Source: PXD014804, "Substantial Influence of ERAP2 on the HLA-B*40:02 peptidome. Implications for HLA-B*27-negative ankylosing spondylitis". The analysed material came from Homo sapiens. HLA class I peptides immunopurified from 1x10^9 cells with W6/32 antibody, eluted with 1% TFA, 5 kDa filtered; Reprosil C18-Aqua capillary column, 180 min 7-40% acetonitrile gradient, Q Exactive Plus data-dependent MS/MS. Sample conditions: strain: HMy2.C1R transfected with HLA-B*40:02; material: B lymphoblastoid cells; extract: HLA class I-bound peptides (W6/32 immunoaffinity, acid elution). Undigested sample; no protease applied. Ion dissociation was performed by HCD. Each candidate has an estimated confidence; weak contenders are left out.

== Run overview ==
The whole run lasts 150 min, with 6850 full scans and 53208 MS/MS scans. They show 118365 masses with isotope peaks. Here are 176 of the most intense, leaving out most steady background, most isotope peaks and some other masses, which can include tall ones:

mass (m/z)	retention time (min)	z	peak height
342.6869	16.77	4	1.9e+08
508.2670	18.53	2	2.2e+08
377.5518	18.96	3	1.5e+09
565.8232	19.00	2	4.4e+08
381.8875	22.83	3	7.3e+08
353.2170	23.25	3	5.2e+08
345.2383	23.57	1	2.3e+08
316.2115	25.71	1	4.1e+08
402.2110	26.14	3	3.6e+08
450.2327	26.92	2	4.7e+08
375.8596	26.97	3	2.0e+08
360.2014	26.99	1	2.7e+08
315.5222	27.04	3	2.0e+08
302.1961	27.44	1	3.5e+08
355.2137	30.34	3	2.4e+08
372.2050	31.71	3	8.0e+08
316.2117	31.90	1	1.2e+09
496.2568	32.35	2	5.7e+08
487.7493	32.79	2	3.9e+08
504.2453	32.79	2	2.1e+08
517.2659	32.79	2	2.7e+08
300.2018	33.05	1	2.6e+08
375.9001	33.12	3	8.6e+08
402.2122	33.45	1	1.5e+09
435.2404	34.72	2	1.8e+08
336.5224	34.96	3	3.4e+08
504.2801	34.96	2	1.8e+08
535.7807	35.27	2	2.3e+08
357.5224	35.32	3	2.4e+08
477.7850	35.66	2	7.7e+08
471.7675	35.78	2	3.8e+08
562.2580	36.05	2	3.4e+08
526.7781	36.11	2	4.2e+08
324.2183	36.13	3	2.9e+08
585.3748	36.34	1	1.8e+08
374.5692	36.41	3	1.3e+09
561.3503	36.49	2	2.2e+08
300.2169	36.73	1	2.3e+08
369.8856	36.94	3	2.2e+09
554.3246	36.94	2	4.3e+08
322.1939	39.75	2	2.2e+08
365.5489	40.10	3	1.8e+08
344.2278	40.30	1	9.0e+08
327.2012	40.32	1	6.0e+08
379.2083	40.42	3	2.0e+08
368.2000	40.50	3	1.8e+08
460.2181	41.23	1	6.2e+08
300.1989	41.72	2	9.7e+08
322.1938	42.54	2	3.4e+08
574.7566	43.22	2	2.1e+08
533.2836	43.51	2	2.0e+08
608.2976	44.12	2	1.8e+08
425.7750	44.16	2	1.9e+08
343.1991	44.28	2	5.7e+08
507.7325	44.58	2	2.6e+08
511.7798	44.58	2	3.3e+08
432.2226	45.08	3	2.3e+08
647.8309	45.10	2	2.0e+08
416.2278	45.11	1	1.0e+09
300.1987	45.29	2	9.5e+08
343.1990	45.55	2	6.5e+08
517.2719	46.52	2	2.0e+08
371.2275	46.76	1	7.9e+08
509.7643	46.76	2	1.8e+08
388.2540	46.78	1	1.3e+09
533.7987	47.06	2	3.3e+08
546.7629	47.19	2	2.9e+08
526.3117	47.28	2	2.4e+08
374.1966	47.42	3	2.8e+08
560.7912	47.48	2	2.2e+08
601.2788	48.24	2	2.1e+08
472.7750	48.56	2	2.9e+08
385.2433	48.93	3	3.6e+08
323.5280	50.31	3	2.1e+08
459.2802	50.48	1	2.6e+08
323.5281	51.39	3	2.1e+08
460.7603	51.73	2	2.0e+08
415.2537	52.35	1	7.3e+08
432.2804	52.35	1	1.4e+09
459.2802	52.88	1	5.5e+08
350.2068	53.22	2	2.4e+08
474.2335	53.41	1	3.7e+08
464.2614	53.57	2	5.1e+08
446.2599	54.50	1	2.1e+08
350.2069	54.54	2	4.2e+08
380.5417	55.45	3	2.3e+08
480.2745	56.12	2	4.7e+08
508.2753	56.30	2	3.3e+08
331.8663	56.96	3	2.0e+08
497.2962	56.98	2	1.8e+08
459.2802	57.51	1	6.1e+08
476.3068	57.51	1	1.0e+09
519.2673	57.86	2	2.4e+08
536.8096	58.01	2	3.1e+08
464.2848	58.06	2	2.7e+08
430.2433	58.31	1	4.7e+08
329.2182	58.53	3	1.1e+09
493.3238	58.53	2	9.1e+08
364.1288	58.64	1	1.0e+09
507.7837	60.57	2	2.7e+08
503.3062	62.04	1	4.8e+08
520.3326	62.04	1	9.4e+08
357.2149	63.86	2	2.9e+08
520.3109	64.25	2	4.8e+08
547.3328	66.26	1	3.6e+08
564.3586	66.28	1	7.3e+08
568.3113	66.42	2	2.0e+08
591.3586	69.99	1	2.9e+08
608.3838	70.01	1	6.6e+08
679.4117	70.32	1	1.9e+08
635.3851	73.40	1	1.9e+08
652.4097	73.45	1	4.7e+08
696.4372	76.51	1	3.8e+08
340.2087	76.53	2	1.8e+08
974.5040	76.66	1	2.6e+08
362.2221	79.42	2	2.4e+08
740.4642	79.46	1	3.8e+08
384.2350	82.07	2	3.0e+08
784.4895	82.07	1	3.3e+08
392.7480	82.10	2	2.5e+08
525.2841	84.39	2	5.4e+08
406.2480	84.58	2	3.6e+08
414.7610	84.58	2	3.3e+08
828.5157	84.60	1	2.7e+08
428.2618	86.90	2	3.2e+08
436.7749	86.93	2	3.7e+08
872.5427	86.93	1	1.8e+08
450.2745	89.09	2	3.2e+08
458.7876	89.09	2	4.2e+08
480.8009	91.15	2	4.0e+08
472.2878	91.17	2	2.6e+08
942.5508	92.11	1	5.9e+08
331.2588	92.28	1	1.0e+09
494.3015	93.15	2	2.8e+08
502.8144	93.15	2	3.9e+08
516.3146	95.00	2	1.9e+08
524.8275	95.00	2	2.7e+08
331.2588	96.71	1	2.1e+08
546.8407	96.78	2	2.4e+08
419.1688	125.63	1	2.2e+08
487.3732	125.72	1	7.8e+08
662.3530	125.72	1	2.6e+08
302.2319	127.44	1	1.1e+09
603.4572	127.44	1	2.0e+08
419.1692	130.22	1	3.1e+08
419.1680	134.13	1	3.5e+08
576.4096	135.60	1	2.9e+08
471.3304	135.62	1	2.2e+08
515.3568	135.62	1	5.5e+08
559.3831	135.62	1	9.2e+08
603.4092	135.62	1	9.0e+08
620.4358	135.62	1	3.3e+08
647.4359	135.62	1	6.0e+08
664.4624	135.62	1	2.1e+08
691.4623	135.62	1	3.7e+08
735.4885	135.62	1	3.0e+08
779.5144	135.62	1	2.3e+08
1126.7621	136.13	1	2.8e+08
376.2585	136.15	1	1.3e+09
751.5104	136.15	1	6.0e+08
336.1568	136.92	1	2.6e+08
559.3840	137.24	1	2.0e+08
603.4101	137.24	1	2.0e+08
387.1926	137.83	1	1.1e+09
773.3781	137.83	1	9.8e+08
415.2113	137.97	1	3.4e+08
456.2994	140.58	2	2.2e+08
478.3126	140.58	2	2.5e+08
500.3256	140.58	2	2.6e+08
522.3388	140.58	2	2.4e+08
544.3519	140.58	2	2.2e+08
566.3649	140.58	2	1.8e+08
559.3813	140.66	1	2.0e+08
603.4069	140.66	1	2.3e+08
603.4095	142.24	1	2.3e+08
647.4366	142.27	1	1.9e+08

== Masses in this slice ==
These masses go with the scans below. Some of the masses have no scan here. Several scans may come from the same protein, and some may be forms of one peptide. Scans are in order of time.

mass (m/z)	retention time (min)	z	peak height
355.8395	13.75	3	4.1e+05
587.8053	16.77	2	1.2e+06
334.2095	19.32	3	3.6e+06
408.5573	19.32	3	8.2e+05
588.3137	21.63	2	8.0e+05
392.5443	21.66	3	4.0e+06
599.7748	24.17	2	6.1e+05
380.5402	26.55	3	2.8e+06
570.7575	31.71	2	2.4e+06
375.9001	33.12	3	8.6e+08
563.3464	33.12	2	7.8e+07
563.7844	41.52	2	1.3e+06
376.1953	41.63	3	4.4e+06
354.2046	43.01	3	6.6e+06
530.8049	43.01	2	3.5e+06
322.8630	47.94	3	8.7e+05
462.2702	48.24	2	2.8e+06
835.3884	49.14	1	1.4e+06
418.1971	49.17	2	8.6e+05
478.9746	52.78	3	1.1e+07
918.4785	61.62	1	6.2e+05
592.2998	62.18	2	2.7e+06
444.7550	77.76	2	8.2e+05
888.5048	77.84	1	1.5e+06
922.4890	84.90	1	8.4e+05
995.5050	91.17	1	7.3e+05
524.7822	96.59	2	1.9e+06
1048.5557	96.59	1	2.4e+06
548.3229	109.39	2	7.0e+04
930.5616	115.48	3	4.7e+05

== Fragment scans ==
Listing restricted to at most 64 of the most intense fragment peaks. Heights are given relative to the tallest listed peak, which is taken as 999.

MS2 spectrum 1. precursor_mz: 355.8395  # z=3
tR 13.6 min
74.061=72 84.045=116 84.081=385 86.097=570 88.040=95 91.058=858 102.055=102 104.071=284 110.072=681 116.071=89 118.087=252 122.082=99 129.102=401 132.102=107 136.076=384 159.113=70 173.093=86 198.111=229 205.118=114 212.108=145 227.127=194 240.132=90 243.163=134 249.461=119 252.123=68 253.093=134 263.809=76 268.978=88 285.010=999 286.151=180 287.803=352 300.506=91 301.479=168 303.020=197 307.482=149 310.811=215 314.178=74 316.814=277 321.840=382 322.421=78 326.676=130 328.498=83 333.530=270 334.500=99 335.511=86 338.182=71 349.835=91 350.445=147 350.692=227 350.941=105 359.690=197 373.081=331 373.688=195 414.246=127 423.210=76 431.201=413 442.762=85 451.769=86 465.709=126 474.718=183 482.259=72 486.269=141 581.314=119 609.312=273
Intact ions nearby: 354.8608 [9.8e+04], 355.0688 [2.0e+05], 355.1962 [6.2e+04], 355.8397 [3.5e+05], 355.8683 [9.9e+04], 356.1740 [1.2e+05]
Likeliest peptide: REHSVHDSV [firm]
Fragment assignments: 110.072 imm. H, 431.201 b7 2+, 609.312 b5, 118.087 y1, 373.688 b6 2+, 474.718 b8 2+, 286.151 b2, 212.108 b3 2+, 465.709 b8-H2O 2+, 581.314 a5, 84.045 imm. E-H2O, 205.118 y2, 102.055 imm. E, 88.040 imm. D, 349.835 precursor-H2O 3+, 423.210 b3

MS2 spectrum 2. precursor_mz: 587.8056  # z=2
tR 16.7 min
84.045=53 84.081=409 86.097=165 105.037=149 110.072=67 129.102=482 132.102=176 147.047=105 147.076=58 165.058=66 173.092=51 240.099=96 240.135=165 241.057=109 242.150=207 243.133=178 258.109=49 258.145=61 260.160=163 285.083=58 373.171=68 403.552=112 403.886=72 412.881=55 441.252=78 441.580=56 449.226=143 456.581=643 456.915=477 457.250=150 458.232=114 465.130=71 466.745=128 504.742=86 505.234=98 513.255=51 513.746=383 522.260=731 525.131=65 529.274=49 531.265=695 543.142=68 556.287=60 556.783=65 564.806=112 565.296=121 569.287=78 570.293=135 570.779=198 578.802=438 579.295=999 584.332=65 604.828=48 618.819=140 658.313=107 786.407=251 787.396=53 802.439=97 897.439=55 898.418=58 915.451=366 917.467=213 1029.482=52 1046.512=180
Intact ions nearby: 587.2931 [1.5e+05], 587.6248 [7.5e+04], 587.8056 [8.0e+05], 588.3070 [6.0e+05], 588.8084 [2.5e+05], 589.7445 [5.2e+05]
Likeliest peptide: KEDREKEQL [firm]
Fragment assignments: 579.295 precursor-NH3 2+, 522.260 b8 2+, 578.802 precursor-H2O 2+, 84.081 imm. K-NH3, 513.746 b8-NH3 2+, 915.451 b7, 786.407 b6, 917.467 y7, 242.150 y2-H2O, 1046.512 y8, 243.133 y2-NH3, 132.102 y1, 240.135 b2-H2O, 86.097 imm. L/I, 260.160 y2, 449.226 b7-H2O 2+, 458.232 b7 2+, 658.313 b5, 802.439 y6, 240.099 int. EQ-H2O, 373.171 b3, 258.145 b2, 898.418 b7-NH3, 897.439 b7-H2O, 84.045 imm. E-H2O, 1029.482 y8-NH3, 513.255 b8-H2O 2+, 258.109 int. EQ, 529.274 b4

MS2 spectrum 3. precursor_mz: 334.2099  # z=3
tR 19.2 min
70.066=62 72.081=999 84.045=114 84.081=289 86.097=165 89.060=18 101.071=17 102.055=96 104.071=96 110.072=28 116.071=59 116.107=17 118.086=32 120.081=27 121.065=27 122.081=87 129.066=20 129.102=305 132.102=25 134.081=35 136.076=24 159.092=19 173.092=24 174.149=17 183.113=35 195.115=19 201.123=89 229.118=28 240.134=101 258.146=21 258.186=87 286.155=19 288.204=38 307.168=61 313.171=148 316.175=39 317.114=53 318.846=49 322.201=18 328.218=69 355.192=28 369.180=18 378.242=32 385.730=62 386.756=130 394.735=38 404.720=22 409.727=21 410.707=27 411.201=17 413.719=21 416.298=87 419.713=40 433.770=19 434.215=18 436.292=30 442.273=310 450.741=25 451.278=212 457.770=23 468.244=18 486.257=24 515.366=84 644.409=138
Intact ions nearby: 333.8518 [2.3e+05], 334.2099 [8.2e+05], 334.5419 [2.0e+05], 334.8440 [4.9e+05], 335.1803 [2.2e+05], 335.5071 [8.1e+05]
Likeliest peptide: VEKEVKRL [firm]
Fragment assignments: 72.081 imm. V, 442.273 y7-H2O 2+, 84.081 imm. K-NH3, 451.278 y7 2+, 86.097 imm. L/I, 644.409 y5, 386.756 y6 2+, 84.045 imm. E-H2O, 240.134 int. EK-H2O, 102.055 imm. E, 201.123 a2, 258.186 y4 2+, 416.298 y3, 515.366 y4, 288.204 y2, 378.242 y6-NH3 2+, 229.118 b2, 132.102 y1, 486.257 b4, 258.146 int. EK, 468.244 b4-H2O

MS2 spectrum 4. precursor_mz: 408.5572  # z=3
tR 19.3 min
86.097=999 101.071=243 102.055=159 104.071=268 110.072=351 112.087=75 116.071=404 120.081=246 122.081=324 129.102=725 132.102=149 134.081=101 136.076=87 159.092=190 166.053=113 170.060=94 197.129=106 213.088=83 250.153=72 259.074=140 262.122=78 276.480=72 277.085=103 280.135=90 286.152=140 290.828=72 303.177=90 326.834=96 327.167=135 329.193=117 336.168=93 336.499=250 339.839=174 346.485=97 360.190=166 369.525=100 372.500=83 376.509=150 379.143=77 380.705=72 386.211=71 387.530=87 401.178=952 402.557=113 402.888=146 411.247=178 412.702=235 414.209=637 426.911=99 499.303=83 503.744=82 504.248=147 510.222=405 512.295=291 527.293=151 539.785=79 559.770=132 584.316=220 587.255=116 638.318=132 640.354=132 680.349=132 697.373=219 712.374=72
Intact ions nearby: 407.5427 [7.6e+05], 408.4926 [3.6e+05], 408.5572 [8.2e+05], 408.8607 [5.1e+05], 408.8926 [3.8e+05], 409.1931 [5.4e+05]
Likeliest peptide: REQIGQTHRV [firm]
Fragment assignments: 86.097 imm. L/I, 414.209 b3, 110.072 imm. H, 512.295 y4, 101.071 imm. Q, 584.316 b5, 697.373 y6, 411.247 y3, 102.055 imm. E, 527.293 b4, 402.888 precursor-H2O 3+ isotope, 286.152 b2, 680.349 y6-NH3, 640.354 y5, 402.557 precursor-H2O 3+, 499.303 a4, 112.087 imm. R-NH3, 712.374 b6

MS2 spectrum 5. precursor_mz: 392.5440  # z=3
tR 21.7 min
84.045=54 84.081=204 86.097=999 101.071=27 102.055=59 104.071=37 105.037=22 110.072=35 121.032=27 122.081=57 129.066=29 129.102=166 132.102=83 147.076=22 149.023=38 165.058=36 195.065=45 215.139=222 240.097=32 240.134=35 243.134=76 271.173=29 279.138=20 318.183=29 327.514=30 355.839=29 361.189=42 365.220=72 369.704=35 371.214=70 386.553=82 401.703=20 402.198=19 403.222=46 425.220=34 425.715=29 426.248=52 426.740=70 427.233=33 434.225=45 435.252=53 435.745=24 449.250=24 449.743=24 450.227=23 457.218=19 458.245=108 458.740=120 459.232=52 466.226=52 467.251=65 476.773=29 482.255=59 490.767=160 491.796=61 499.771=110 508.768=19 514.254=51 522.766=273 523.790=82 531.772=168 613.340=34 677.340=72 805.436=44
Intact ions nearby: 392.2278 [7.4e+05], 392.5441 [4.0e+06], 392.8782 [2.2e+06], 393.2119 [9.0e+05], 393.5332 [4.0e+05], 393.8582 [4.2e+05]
Likeliest peptide: LEQKNRQM[+15.9949]L [firm]
Fragment assignments: 86.097 imm. L/I, 522.766 b8 2+, 215.139 a2, 84.081 imm. K-NH3, 531.772 y8 2+, 458.740 y7-NH3 2+, 499.771 y8-CH4SO 2+, 132.102 y1, 243.134 b2, 677.340 y5, 371.214 precursor-CH4SO 3+, 467.251 y7 2+, 102.055 imm. E, 84.045 imm. E-H2O, 435.252 y7-CH4SO 2+, 514.254 b8-NH3 2+, 403.222 y6 2+, 805.436 y6, 613.340 y5-CH4SO, 101.071 imm. Q, 449.250 b7 2+, 279.138 y2

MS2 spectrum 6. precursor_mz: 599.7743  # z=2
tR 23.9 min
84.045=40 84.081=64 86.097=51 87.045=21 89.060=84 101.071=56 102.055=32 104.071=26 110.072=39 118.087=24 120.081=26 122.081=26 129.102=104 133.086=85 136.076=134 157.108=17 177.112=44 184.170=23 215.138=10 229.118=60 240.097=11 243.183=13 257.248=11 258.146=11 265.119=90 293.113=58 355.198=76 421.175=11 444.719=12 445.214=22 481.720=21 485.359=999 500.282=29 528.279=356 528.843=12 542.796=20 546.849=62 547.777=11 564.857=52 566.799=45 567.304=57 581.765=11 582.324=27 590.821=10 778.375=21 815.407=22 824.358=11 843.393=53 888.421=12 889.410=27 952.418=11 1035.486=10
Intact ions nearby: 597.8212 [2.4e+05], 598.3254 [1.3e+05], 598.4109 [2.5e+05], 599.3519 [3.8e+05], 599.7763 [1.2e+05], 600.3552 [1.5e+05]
Likeliest peptide: YEQM[+15.9949]KQQEV [firm]
Fragment assignments: 136.076 imm. Y, 265.119 a2, 84.081 imm. K-NH3, 229.118 y2-H2O, 293.113 b2, 101.071 imm. Q, 84.045 imm. E-H2O, 102.055 imm. E, 889.410 y7-NH3, 118.087 y1, 445.214 y7-NH3 2+, 778.375 y6, 444.719 y7-H2O 2+, 888.421 y7-H2O, 824.358 b6, 421.175 b3, 952.418 b7, 1035.486 y8

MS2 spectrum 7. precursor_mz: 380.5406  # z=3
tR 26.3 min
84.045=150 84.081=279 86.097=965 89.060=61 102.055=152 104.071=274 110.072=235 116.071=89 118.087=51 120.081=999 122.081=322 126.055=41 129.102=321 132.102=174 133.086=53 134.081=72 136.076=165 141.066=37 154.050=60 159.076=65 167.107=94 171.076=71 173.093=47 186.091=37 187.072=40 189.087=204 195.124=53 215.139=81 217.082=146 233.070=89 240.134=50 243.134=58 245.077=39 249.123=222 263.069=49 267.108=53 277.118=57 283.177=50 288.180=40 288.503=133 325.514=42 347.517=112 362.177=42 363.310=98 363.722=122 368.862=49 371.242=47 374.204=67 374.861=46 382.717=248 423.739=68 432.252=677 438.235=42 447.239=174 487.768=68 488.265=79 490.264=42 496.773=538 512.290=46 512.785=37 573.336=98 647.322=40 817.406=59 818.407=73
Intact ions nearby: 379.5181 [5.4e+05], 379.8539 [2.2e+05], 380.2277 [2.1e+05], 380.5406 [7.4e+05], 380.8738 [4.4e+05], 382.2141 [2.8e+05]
Likeliest peptide: FEHQRAPRV [firm]
Fragment assignments: 120.081 imm. F, 432.252 y7 2+, 496.773 y8 2+, 110.072 imm. H, 249.123 a2, 102.055 imm. E, 84.045 imm. E-H2O, 288.503 y7 3+, 363.722 y6 2+, 488.265 y8-NH3 2+, 423.739 y7-NH3 2+, 487.768 y8-H2O 2+, 277.118 b2, 118.087 y1, 371.242 y3, 374.861 precursor-NH3 3+

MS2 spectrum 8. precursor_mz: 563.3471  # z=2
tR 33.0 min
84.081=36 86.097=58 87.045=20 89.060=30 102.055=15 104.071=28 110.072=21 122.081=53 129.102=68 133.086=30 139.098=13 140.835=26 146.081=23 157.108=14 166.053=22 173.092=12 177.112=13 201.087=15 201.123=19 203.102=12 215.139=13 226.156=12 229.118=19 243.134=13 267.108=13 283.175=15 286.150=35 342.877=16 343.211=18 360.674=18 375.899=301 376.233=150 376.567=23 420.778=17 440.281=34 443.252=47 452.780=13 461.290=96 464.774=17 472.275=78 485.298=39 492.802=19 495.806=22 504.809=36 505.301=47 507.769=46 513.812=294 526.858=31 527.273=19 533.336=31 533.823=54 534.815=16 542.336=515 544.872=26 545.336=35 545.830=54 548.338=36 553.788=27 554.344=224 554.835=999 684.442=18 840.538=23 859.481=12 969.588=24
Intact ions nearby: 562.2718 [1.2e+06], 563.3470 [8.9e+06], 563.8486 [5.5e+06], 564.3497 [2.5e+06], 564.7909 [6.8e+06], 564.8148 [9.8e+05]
Likeliest peptide: RERIIPRSV [good]
Fragment assignments: 554.835 precursor-NH3 2+, 554.344 precursor-H2O 2+, 461.290 b7 2+, 86.097 imm. L/I, 485.298 y8 2+, 504.809 b8 2+, 286.150 b2, 969.588 y8, 840.538 y7, 495.806 b8-H2O 2+, 684.442 y6, 343.211 y3-H2O, 420.778 y7 2+, 102.055 imm. E, 452.780 b7-NH3 2+

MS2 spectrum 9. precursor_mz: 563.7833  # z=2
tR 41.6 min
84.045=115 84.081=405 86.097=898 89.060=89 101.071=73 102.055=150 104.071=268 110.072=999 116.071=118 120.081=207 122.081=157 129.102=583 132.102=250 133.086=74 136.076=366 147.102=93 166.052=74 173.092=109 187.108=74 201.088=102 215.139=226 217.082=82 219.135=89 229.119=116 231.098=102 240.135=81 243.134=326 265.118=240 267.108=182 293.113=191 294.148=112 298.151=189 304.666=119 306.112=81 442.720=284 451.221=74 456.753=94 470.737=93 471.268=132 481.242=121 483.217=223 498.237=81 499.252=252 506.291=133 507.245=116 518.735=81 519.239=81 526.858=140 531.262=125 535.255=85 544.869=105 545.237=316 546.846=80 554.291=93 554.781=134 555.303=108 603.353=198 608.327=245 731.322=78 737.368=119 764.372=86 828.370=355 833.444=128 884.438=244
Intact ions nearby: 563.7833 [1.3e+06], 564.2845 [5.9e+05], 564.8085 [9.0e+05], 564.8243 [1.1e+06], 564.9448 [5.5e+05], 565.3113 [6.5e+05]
Likeliest peptide: LEFEHQRAP [firm]
Fragment assignments: 110.072 imm. H, 86.097 imm. L/I, 243.134 b2, 442.720 y7 2+, 608.327 y5, 884.438 y7, 215.139 a2, 120.081 imm. F, 102.055 imm. E, 554.781 precursor-H2O 2+, 471.268 y4, 737.368 y6, 304.666 y5 2+, 116.071 y1, 507.245 y8 2+, 84.045 imm. E-H2O, 470.737 b7 2+, 498.237 y8-H2O 2+, 187.108 y2, 101.071 imm. Q

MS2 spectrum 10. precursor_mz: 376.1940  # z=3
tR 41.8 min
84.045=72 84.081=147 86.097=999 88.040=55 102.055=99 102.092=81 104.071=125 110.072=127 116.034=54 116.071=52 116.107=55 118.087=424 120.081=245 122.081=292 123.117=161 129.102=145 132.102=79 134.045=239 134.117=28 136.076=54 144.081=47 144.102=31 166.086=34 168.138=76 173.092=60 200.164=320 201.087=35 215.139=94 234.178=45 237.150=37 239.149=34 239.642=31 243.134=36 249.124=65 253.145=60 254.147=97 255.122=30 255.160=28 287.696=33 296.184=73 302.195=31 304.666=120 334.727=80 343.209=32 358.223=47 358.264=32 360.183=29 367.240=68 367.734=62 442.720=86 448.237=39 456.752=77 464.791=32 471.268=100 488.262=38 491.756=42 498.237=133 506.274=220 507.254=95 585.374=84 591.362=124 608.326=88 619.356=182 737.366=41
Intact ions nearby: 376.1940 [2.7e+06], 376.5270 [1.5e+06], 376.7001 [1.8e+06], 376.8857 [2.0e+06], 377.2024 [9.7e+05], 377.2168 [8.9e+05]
The same neutral mass as scan 9, at another charge and at about the same time. Shared peaks include scan 9's b2, y1, y4, y5, y5 2+, y6 and y7 2+.
Likeliest peptide: LEFEHQRAP [firm]
Fragment assignments: 86.097 imm. L/I, 120.081 imm. F, 498.237 y8-H2O 2+, 110.072 imm. H, 304.666 y5 2+, 471.268 y4, 102.055 imm. E, 215.139 a2, 608.326 y5, 442.720 y7 2+, 84.045 imm. E-H2O, 116.071 y1, 737.366 y6, 243.134 b2, 343.209 y3, 360.183 y6-H2O 2+

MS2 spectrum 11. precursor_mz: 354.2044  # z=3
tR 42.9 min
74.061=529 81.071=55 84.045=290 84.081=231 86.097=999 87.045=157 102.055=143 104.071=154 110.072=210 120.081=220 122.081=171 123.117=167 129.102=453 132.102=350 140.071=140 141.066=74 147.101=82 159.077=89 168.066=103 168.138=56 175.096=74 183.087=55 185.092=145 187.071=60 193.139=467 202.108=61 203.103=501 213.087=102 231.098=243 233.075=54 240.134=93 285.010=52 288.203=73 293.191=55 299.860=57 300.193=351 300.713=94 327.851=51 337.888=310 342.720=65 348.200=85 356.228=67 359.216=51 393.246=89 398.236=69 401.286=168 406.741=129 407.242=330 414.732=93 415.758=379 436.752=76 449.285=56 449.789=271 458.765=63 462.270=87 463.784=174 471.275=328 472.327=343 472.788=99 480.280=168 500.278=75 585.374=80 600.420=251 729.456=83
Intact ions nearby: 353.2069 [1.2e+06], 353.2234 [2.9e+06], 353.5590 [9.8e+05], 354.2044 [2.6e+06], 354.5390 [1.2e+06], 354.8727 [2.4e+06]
Likeliest peptide: TETEKALRL [firm]
Fragment assignments: 86.097 imm. L/I, 74.061 a1, 203.103 a2, 415.758 y7 2+, 132.102 y1, 472.327 y4, 407.242 y7-NH3 2+, 471.275 y8-H2O 2+, 84.045 imm. E-H2O, 600.420 y5, 231.098 b2, 84.081 imm. K-NH3, 480.280 y8 2+, 401.286 y3, 102.055 imm. E, 213.087 b2-H2O, 300.713 y5 2+, 348.200 precursor-H2O 3+, 729.456 y6, 288.203 y2, 356.228 y6-H2O 2+

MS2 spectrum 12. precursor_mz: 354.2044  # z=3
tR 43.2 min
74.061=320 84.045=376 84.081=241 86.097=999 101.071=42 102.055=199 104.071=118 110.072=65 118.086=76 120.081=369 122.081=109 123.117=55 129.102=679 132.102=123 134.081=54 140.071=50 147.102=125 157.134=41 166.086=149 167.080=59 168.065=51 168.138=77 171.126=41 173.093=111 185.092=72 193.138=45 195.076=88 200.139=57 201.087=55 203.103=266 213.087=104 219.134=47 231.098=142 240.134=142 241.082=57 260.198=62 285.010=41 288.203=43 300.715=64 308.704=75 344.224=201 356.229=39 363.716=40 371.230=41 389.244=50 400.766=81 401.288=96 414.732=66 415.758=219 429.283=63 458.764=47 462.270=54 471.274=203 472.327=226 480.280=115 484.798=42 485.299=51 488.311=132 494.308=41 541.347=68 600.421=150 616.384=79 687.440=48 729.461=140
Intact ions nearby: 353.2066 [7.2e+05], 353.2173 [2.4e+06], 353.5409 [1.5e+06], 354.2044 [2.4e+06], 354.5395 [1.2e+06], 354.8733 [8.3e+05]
The same precursor as scan 11 and at about the same time. Shared peaks include that scan's y2, y3, y4, y5, y5 2+, y6, y7 2+ and y8 2+.
Likeliest peptide: TETEKALRL [firm]
Fragment assignments: 86.097 imm. L/I, 84.045 imm. E-H2O, 74.061 a1, 203.103 a2, 84.081 imm. K-NH3, 472.327 y4, 415.758 y7 2+, 471.274 y8-H2O 2+, 102.055 imm. E, 600.421 y5, 231.098 b2, 729.461 y6, 132.102 y1, 480.280 y8 2+, 213.087 b2-H2O, 401.288 y3, 300.715 y5 2+, 288.203 y2, 356.229 y6-H2O 2+

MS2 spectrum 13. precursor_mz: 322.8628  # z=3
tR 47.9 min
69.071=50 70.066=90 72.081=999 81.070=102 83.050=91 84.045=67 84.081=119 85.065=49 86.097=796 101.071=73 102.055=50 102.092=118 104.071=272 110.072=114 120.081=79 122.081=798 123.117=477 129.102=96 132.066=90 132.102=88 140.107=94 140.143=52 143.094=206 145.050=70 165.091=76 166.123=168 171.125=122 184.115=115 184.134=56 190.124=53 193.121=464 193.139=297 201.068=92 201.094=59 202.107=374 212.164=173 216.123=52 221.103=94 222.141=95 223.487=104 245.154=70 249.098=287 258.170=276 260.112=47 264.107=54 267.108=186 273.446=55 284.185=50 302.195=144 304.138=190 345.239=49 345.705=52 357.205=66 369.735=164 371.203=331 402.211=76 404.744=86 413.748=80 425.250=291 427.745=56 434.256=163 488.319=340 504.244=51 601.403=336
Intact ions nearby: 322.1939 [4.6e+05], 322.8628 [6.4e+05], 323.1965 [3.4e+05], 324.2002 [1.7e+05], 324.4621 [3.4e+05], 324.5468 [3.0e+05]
Likeliest peptide: VEHISRIL [firm]
Fragment assignments: 72.081 imm. V, 86.097 imm. L/I, 488.319 y4, 601.403 y5, 425.250 y7-H2O 2+, 369.735 y6 2+, 434.256 y7 2+, 110.072 imm. H, 132.102 y1, 84.045 imm. E-H2O, 102.055 imm. E

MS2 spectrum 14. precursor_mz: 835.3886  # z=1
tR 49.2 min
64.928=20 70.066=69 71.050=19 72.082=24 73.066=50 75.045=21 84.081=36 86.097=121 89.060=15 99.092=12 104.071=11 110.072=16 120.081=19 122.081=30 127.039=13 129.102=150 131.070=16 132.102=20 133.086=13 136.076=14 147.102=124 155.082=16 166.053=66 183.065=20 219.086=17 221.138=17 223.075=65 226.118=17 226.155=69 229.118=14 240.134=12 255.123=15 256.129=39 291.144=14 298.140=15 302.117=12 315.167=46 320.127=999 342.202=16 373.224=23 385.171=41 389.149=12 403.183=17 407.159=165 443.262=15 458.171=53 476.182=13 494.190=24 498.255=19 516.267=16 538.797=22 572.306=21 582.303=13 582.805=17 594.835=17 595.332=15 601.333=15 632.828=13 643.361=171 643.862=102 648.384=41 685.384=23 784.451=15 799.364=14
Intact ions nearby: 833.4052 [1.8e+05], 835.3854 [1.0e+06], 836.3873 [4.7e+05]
Likeliest peptide: LDISSPGM[+15.9949] [firm]
Fragment assignments: 320.127 y3, 407.159 y4, 86.097 imm. L/I, 70.066 imm. P, 166.053 y1, 223.075 y2, 256.129 y3-CH4SO, 494.190 y5, 498.255 b5-H2O, 403.183 int. DISS, 155.082 int. PG, 516.267 b5, 342.202 b3, 229.118 b2, 476.182 y5-H2O, 302.117 y3-H2O, 389.149 y4-H2O

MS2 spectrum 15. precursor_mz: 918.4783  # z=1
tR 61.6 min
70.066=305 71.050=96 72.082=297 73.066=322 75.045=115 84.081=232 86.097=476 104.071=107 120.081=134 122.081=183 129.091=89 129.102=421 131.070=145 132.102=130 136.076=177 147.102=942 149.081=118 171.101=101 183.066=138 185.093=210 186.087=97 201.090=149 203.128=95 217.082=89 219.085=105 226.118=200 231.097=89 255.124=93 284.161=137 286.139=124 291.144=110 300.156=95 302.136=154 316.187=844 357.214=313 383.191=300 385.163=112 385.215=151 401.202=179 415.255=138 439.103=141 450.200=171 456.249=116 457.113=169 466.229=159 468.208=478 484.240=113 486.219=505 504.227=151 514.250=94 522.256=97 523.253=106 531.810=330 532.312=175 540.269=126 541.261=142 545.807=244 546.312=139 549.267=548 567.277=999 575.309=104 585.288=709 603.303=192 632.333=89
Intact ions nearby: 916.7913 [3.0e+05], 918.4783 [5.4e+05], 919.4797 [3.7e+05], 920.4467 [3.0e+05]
Likeliest peptide: AETTTVPSL [firm]
Fragment assignments: 316.187 y3, 585.288 b6-H2O, 486.219 b5-H2O, 86.097 imm. L/I, 70.066 imm. P, 72.082 imm. V, 603.303 b6, 302.136 b3, 504.227 b5, 201.090 b2, 415.255 y4, 284.161 int. VPS, 132.102 y1

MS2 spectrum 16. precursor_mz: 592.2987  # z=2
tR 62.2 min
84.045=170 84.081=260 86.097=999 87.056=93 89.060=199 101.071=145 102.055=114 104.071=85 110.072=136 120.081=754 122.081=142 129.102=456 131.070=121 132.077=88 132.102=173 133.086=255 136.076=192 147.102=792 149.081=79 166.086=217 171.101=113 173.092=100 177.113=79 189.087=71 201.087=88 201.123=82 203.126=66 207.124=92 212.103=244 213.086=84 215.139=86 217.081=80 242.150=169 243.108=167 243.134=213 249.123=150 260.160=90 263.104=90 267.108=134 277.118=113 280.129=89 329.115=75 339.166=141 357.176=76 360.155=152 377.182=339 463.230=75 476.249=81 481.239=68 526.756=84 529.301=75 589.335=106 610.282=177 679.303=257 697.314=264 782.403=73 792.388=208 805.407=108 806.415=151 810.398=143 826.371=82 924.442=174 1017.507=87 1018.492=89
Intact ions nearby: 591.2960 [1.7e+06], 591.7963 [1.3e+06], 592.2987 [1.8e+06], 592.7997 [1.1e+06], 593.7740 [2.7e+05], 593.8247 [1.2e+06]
Likeliest peptide: HETIESINQL [good]
Fragment assignments: 86.097 imm. L/I, 697.314 b6, 679.303 b6-H2O, 243.134 y2-NH3, 792.388 b7-H2O, 610.282 b5, 924.442 b8, 132.102 y1, 84.045 imm. E-H2O, 242.150 y2-H2O, 101.071 imm. Q, 810.398 b7, 110.072 imm. H, 267.108 b2, 102.055 imm. E, 87.056 imm. N, 260.160 y2, 526.756 b9 2+, 357.176 y3-NH3, 463.230 b4-H2O, 782.403 a7, 481.239 b4

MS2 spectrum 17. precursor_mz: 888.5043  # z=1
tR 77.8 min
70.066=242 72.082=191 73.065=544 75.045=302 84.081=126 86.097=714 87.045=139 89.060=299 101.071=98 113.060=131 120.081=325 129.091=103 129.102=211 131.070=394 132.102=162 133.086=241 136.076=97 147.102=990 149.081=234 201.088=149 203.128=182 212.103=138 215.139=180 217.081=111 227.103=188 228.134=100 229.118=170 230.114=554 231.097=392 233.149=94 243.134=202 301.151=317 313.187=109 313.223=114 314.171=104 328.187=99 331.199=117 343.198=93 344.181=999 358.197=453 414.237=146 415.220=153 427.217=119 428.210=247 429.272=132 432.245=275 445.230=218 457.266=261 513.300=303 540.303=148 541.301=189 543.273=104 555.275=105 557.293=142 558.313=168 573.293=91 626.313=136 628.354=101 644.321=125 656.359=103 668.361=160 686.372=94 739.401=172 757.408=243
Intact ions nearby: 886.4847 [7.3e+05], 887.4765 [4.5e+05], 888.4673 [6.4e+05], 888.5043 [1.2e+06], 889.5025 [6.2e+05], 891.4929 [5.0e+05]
Likeliest peptide: TELITQAL [firm]
Fragment assignments: 344.181 b3, 86.097 imm. L/I, 231.097 b2, 301.151 int. TQA, 432.245 y4, 457.266 b4, 757.408 b7, 739.401 b7-H2O, 558.313 b5, 132.102 y1, 668.361 b6-H2O, 415.220 y4-NH3, 540.303 b5-H2O, 414.237 y4-H2O, 429.272 a4, 331.199 y3, 313.187 y3-H2O, 101.071 imm. Q, 686.372 b6, 343.198 int. ITQ

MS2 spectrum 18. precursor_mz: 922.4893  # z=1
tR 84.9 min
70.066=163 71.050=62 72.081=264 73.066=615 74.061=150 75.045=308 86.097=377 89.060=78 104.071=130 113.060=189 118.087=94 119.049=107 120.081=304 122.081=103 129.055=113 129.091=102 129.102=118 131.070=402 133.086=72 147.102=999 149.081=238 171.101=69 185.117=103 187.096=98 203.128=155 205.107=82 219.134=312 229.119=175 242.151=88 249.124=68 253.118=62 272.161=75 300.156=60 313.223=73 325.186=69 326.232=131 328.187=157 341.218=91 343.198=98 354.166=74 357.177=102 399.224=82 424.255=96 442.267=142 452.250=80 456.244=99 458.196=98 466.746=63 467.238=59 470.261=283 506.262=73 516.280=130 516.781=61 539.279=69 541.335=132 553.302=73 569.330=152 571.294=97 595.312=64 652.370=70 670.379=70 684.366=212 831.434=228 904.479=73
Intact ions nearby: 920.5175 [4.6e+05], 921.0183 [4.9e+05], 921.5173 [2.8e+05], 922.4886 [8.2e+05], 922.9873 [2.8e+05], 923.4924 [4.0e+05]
Likeliest peptide: VEVAGLTSF [firm]
Fragment assignments: 86.097 imm. L/I, 120.081 imm. F, 72.081 imm. V, 229.119 b2, 328.187 b3, 569.330 b6, 74.061 imm. T, 541.335 a6, 357.177 int. EVAG, 456.244 b5, 343.198 int. AGLT, 341.218 int. VAGL, 242.151 int. AGL, 399.224 b4, 272.161 int. GLT, 354.166 y3, 506.262 y5-H2O, 904.479 precursor-H2O, 652.370 b7-H2O, 670.379 b7, 595.312 y6, 253.118 y2, 300.156 int. EVA

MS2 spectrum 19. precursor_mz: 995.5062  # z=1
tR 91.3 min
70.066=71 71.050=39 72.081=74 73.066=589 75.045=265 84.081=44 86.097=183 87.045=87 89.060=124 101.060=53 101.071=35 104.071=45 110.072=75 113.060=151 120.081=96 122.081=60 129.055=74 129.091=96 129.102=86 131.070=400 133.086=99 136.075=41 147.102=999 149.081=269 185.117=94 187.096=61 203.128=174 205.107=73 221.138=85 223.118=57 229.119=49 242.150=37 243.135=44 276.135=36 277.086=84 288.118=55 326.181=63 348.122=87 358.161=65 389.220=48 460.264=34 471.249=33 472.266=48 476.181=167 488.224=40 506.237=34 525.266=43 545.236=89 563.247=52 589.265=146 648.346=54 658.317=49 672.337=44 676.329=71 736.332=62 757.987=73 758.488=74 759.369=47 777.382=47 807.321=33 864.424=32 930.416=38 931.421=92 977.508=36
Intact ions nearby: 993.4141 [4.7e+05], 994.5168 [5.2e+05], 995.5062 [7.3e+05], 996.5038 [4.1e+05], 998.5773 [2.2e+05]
Likeliest peptide: SEAFAGLTSL [good]
Fragment assignments: 86.097 imm. L/I, 120.081 imm. F, 545.236 b6-H2O, 676.329 b7, 288.118 b3, 563.247 b6, 658.317 b7-H2O, 759.369 b8-H2O, 777.382 b8, 977.508 precursor-H2O, 864.424 b9

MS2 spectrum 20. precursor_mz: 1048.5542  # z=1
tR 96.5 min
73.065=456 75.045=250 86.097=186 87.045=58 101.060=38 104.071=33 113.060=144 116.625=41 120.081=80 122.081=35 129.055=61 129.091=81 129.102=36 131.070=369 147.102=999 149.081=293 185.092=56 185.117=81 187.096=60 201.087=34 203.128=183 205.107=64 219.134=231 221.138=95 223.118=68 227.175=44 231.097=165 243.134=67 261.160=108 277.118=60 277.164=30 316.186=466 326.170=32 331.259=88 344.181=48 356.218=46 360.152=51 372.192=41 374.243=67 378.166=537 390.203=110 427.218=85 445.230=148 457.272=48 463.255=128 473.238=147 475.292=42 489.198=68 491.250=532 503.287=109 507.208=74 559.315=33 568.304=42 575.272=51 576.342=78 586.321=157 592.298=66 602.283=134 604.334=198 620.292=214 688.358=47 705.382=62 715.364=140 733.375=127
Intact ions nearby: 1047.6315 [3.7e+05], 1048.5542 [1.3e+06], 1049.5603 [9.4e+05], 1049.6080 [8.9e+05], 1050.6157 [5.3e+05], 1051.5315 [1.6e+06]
Likeliest peptide: TEFLIEPSL [firm]
Fragment assignments: 378.166 b3, 491.250 b4, 316.186 y3, 219.134 y2, 604.334 b5, 86.097 imm. L/I, 231.097 b2, 586.321 b5-H2O, 445.230 y4, 473.238 b4-H2O, 715.364 b6-H2O, 463.255 a4, 733.375 b6, 390.203 int. EFL, 503.287 int. EFLI, 427.218 y4-H2O, 120.081 imm. F, 576.342 a5, 374.243 int. FLI, 705.382 a6, 356.218 int. LIE, 372.192 int. EFL-H2O

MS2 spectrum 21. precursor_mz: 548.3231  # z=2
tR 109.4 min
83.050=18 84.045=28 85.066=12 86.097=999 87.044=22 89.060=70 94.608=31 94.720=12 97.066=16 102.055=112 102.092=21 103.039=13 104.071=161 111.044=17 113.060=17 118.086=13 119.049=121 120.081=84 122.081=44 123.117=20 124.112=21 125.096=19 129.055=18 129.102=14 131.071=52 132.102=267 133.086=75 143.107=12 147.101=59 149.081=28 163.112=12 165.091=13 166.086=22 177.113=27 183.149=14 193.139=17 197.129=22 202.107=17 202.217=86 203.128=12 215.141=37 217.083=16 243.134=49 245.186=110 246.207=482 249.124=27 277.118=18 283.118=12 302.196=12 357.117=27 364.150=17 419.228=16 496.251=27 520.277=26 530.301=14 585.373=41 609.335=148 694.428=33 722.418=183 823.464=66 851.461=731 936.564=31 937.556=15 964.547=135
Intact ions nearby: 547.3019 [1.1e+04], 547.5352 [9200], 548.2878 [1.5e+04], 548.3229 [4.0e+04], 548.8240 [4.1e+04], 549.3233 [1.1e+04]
Likeliest peptide: [-17.0265]-QERVLIEIL [good]
Fragment assignments: 86.097 imm. L/I, 851.461 b7, 132.102 y1, 722.418 b6, 609.335 b5, 964.547 b8, 102.055 imm. E, 245.186 y2, 823.464 a7, 243.134 int. IE, 215.141 int. IE-CO, 694.428 a6, 84.045 a1, 496.251 b4

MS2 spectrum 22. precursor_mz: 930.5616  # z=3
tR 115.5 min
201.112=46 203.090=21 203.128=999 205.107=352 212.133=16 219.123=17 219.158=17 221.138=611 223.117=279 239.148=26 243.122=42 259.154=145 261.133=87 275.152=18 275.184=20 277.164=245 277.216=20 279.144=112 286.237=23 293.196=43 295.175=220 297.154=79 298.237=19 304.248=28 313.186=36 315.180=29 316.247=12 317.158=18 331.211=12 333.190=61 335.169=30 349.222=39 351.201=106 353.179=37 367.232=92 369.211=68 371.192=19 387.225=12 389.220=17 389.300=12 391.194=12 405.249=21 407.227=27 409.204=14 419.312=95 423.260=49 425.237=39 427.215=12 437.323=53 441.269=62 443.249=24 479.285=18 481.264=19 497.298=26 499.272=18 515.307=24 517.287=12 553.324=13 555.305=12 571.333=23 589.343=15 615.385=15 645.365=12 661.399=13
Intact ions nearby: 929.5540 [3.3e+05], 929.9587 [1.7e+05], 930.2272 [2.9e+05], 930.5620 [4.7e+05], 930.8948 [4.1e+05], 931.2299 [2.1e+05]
Likeliest peptide: no confident match

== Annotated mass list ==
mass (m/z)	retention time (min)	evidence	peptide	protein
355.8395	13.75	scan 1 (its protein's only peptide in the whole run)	REHSVHDSV	SENP1 (rests on one peptide)
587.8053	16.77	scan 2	KEDREKEQL	TAF7
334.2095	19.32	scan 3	VEKEVKRL	TAF7
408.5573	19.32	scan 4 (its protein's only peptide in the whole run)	REQIGQTHRV	MED25 (rests on one peptide)
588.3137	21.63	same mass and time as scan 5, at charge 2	LEQKNRQM[+15.9949]L	CEP164
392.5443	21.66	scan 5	LEQKNRQM[+15.9949]L	CEP164
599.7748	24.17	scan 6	YEQM[+15.9949]KQQEV	TXLNG
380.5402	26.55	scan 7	FEHQRAPRV	GANAB
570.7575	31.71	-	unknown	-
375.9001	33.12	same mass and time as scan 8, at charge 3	RERIIPRSV	NAP1L1
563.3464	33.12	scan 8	RERIIPRSV	NAP1L1
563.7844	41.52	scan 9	LEFEHQRAP	GANAB
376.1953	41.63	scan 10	LEFEHQRAP	GANAB
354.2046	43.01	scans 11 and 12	TETEKALRL	CDK5RAP2
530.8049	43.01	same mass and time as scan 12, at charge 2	TETEKALRL	CDK5RAP2
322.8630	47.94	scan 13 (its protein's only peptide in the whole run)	VEHISRIL	OBSCN (rests on one peptide)
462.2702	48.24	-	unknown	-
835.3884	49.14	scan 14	LDISSPGM[+15.9949]	TAF7
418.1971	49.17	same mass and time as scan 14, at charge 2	LDISSPGM[+15.9949]	TAF7
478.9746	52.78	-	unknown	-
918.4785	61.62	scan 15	AETTTVPSL	RLF
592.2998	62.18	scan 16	HETIESINQL	SMARCD2 (or a close relative)
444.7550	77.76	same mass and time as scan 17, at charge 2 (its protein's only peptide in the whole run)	TELITQAL	SNX15 (rests on one peptide)
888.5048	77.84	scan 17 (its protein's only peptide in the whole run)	TELITQAL	SNX15 (rests on one peptide)
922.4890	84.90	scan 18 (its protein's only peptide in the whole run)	VEVAGLTSF	SPAG7 (rests on one peptide)
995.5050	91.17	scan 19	SEAFAGLTSL	LRIG2
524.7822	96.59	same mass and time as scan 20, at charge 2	TEFLIEPSL	RLF
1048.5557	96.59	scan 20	TEFLIEPSL	RLF
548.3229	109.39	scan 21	[-17.0265]-QERVLIEIL	ANXA7
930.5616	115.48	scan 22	unknown	-

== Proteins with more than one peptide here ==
- Scans 2, 3 and 14: 3 peptides of Transcription initiation factor TFIID subunit 7 (TAF7, Q15545). These scans cover residues 162-169, 197-204 and 328-336 of its 349 residues.
- Scans 7, 9 and 10: 2 peptides of Neutral alpha-glucosidase AB (GANAB, Q14697). These scans cover residues 176-186 of its 944 residues.
- Scans 15 and 20: 2 peptides of Zinc finger protein Rlf (RLF, Q13129). These scans cover residues 415-423 and 1849-1857 of its 1914 residues.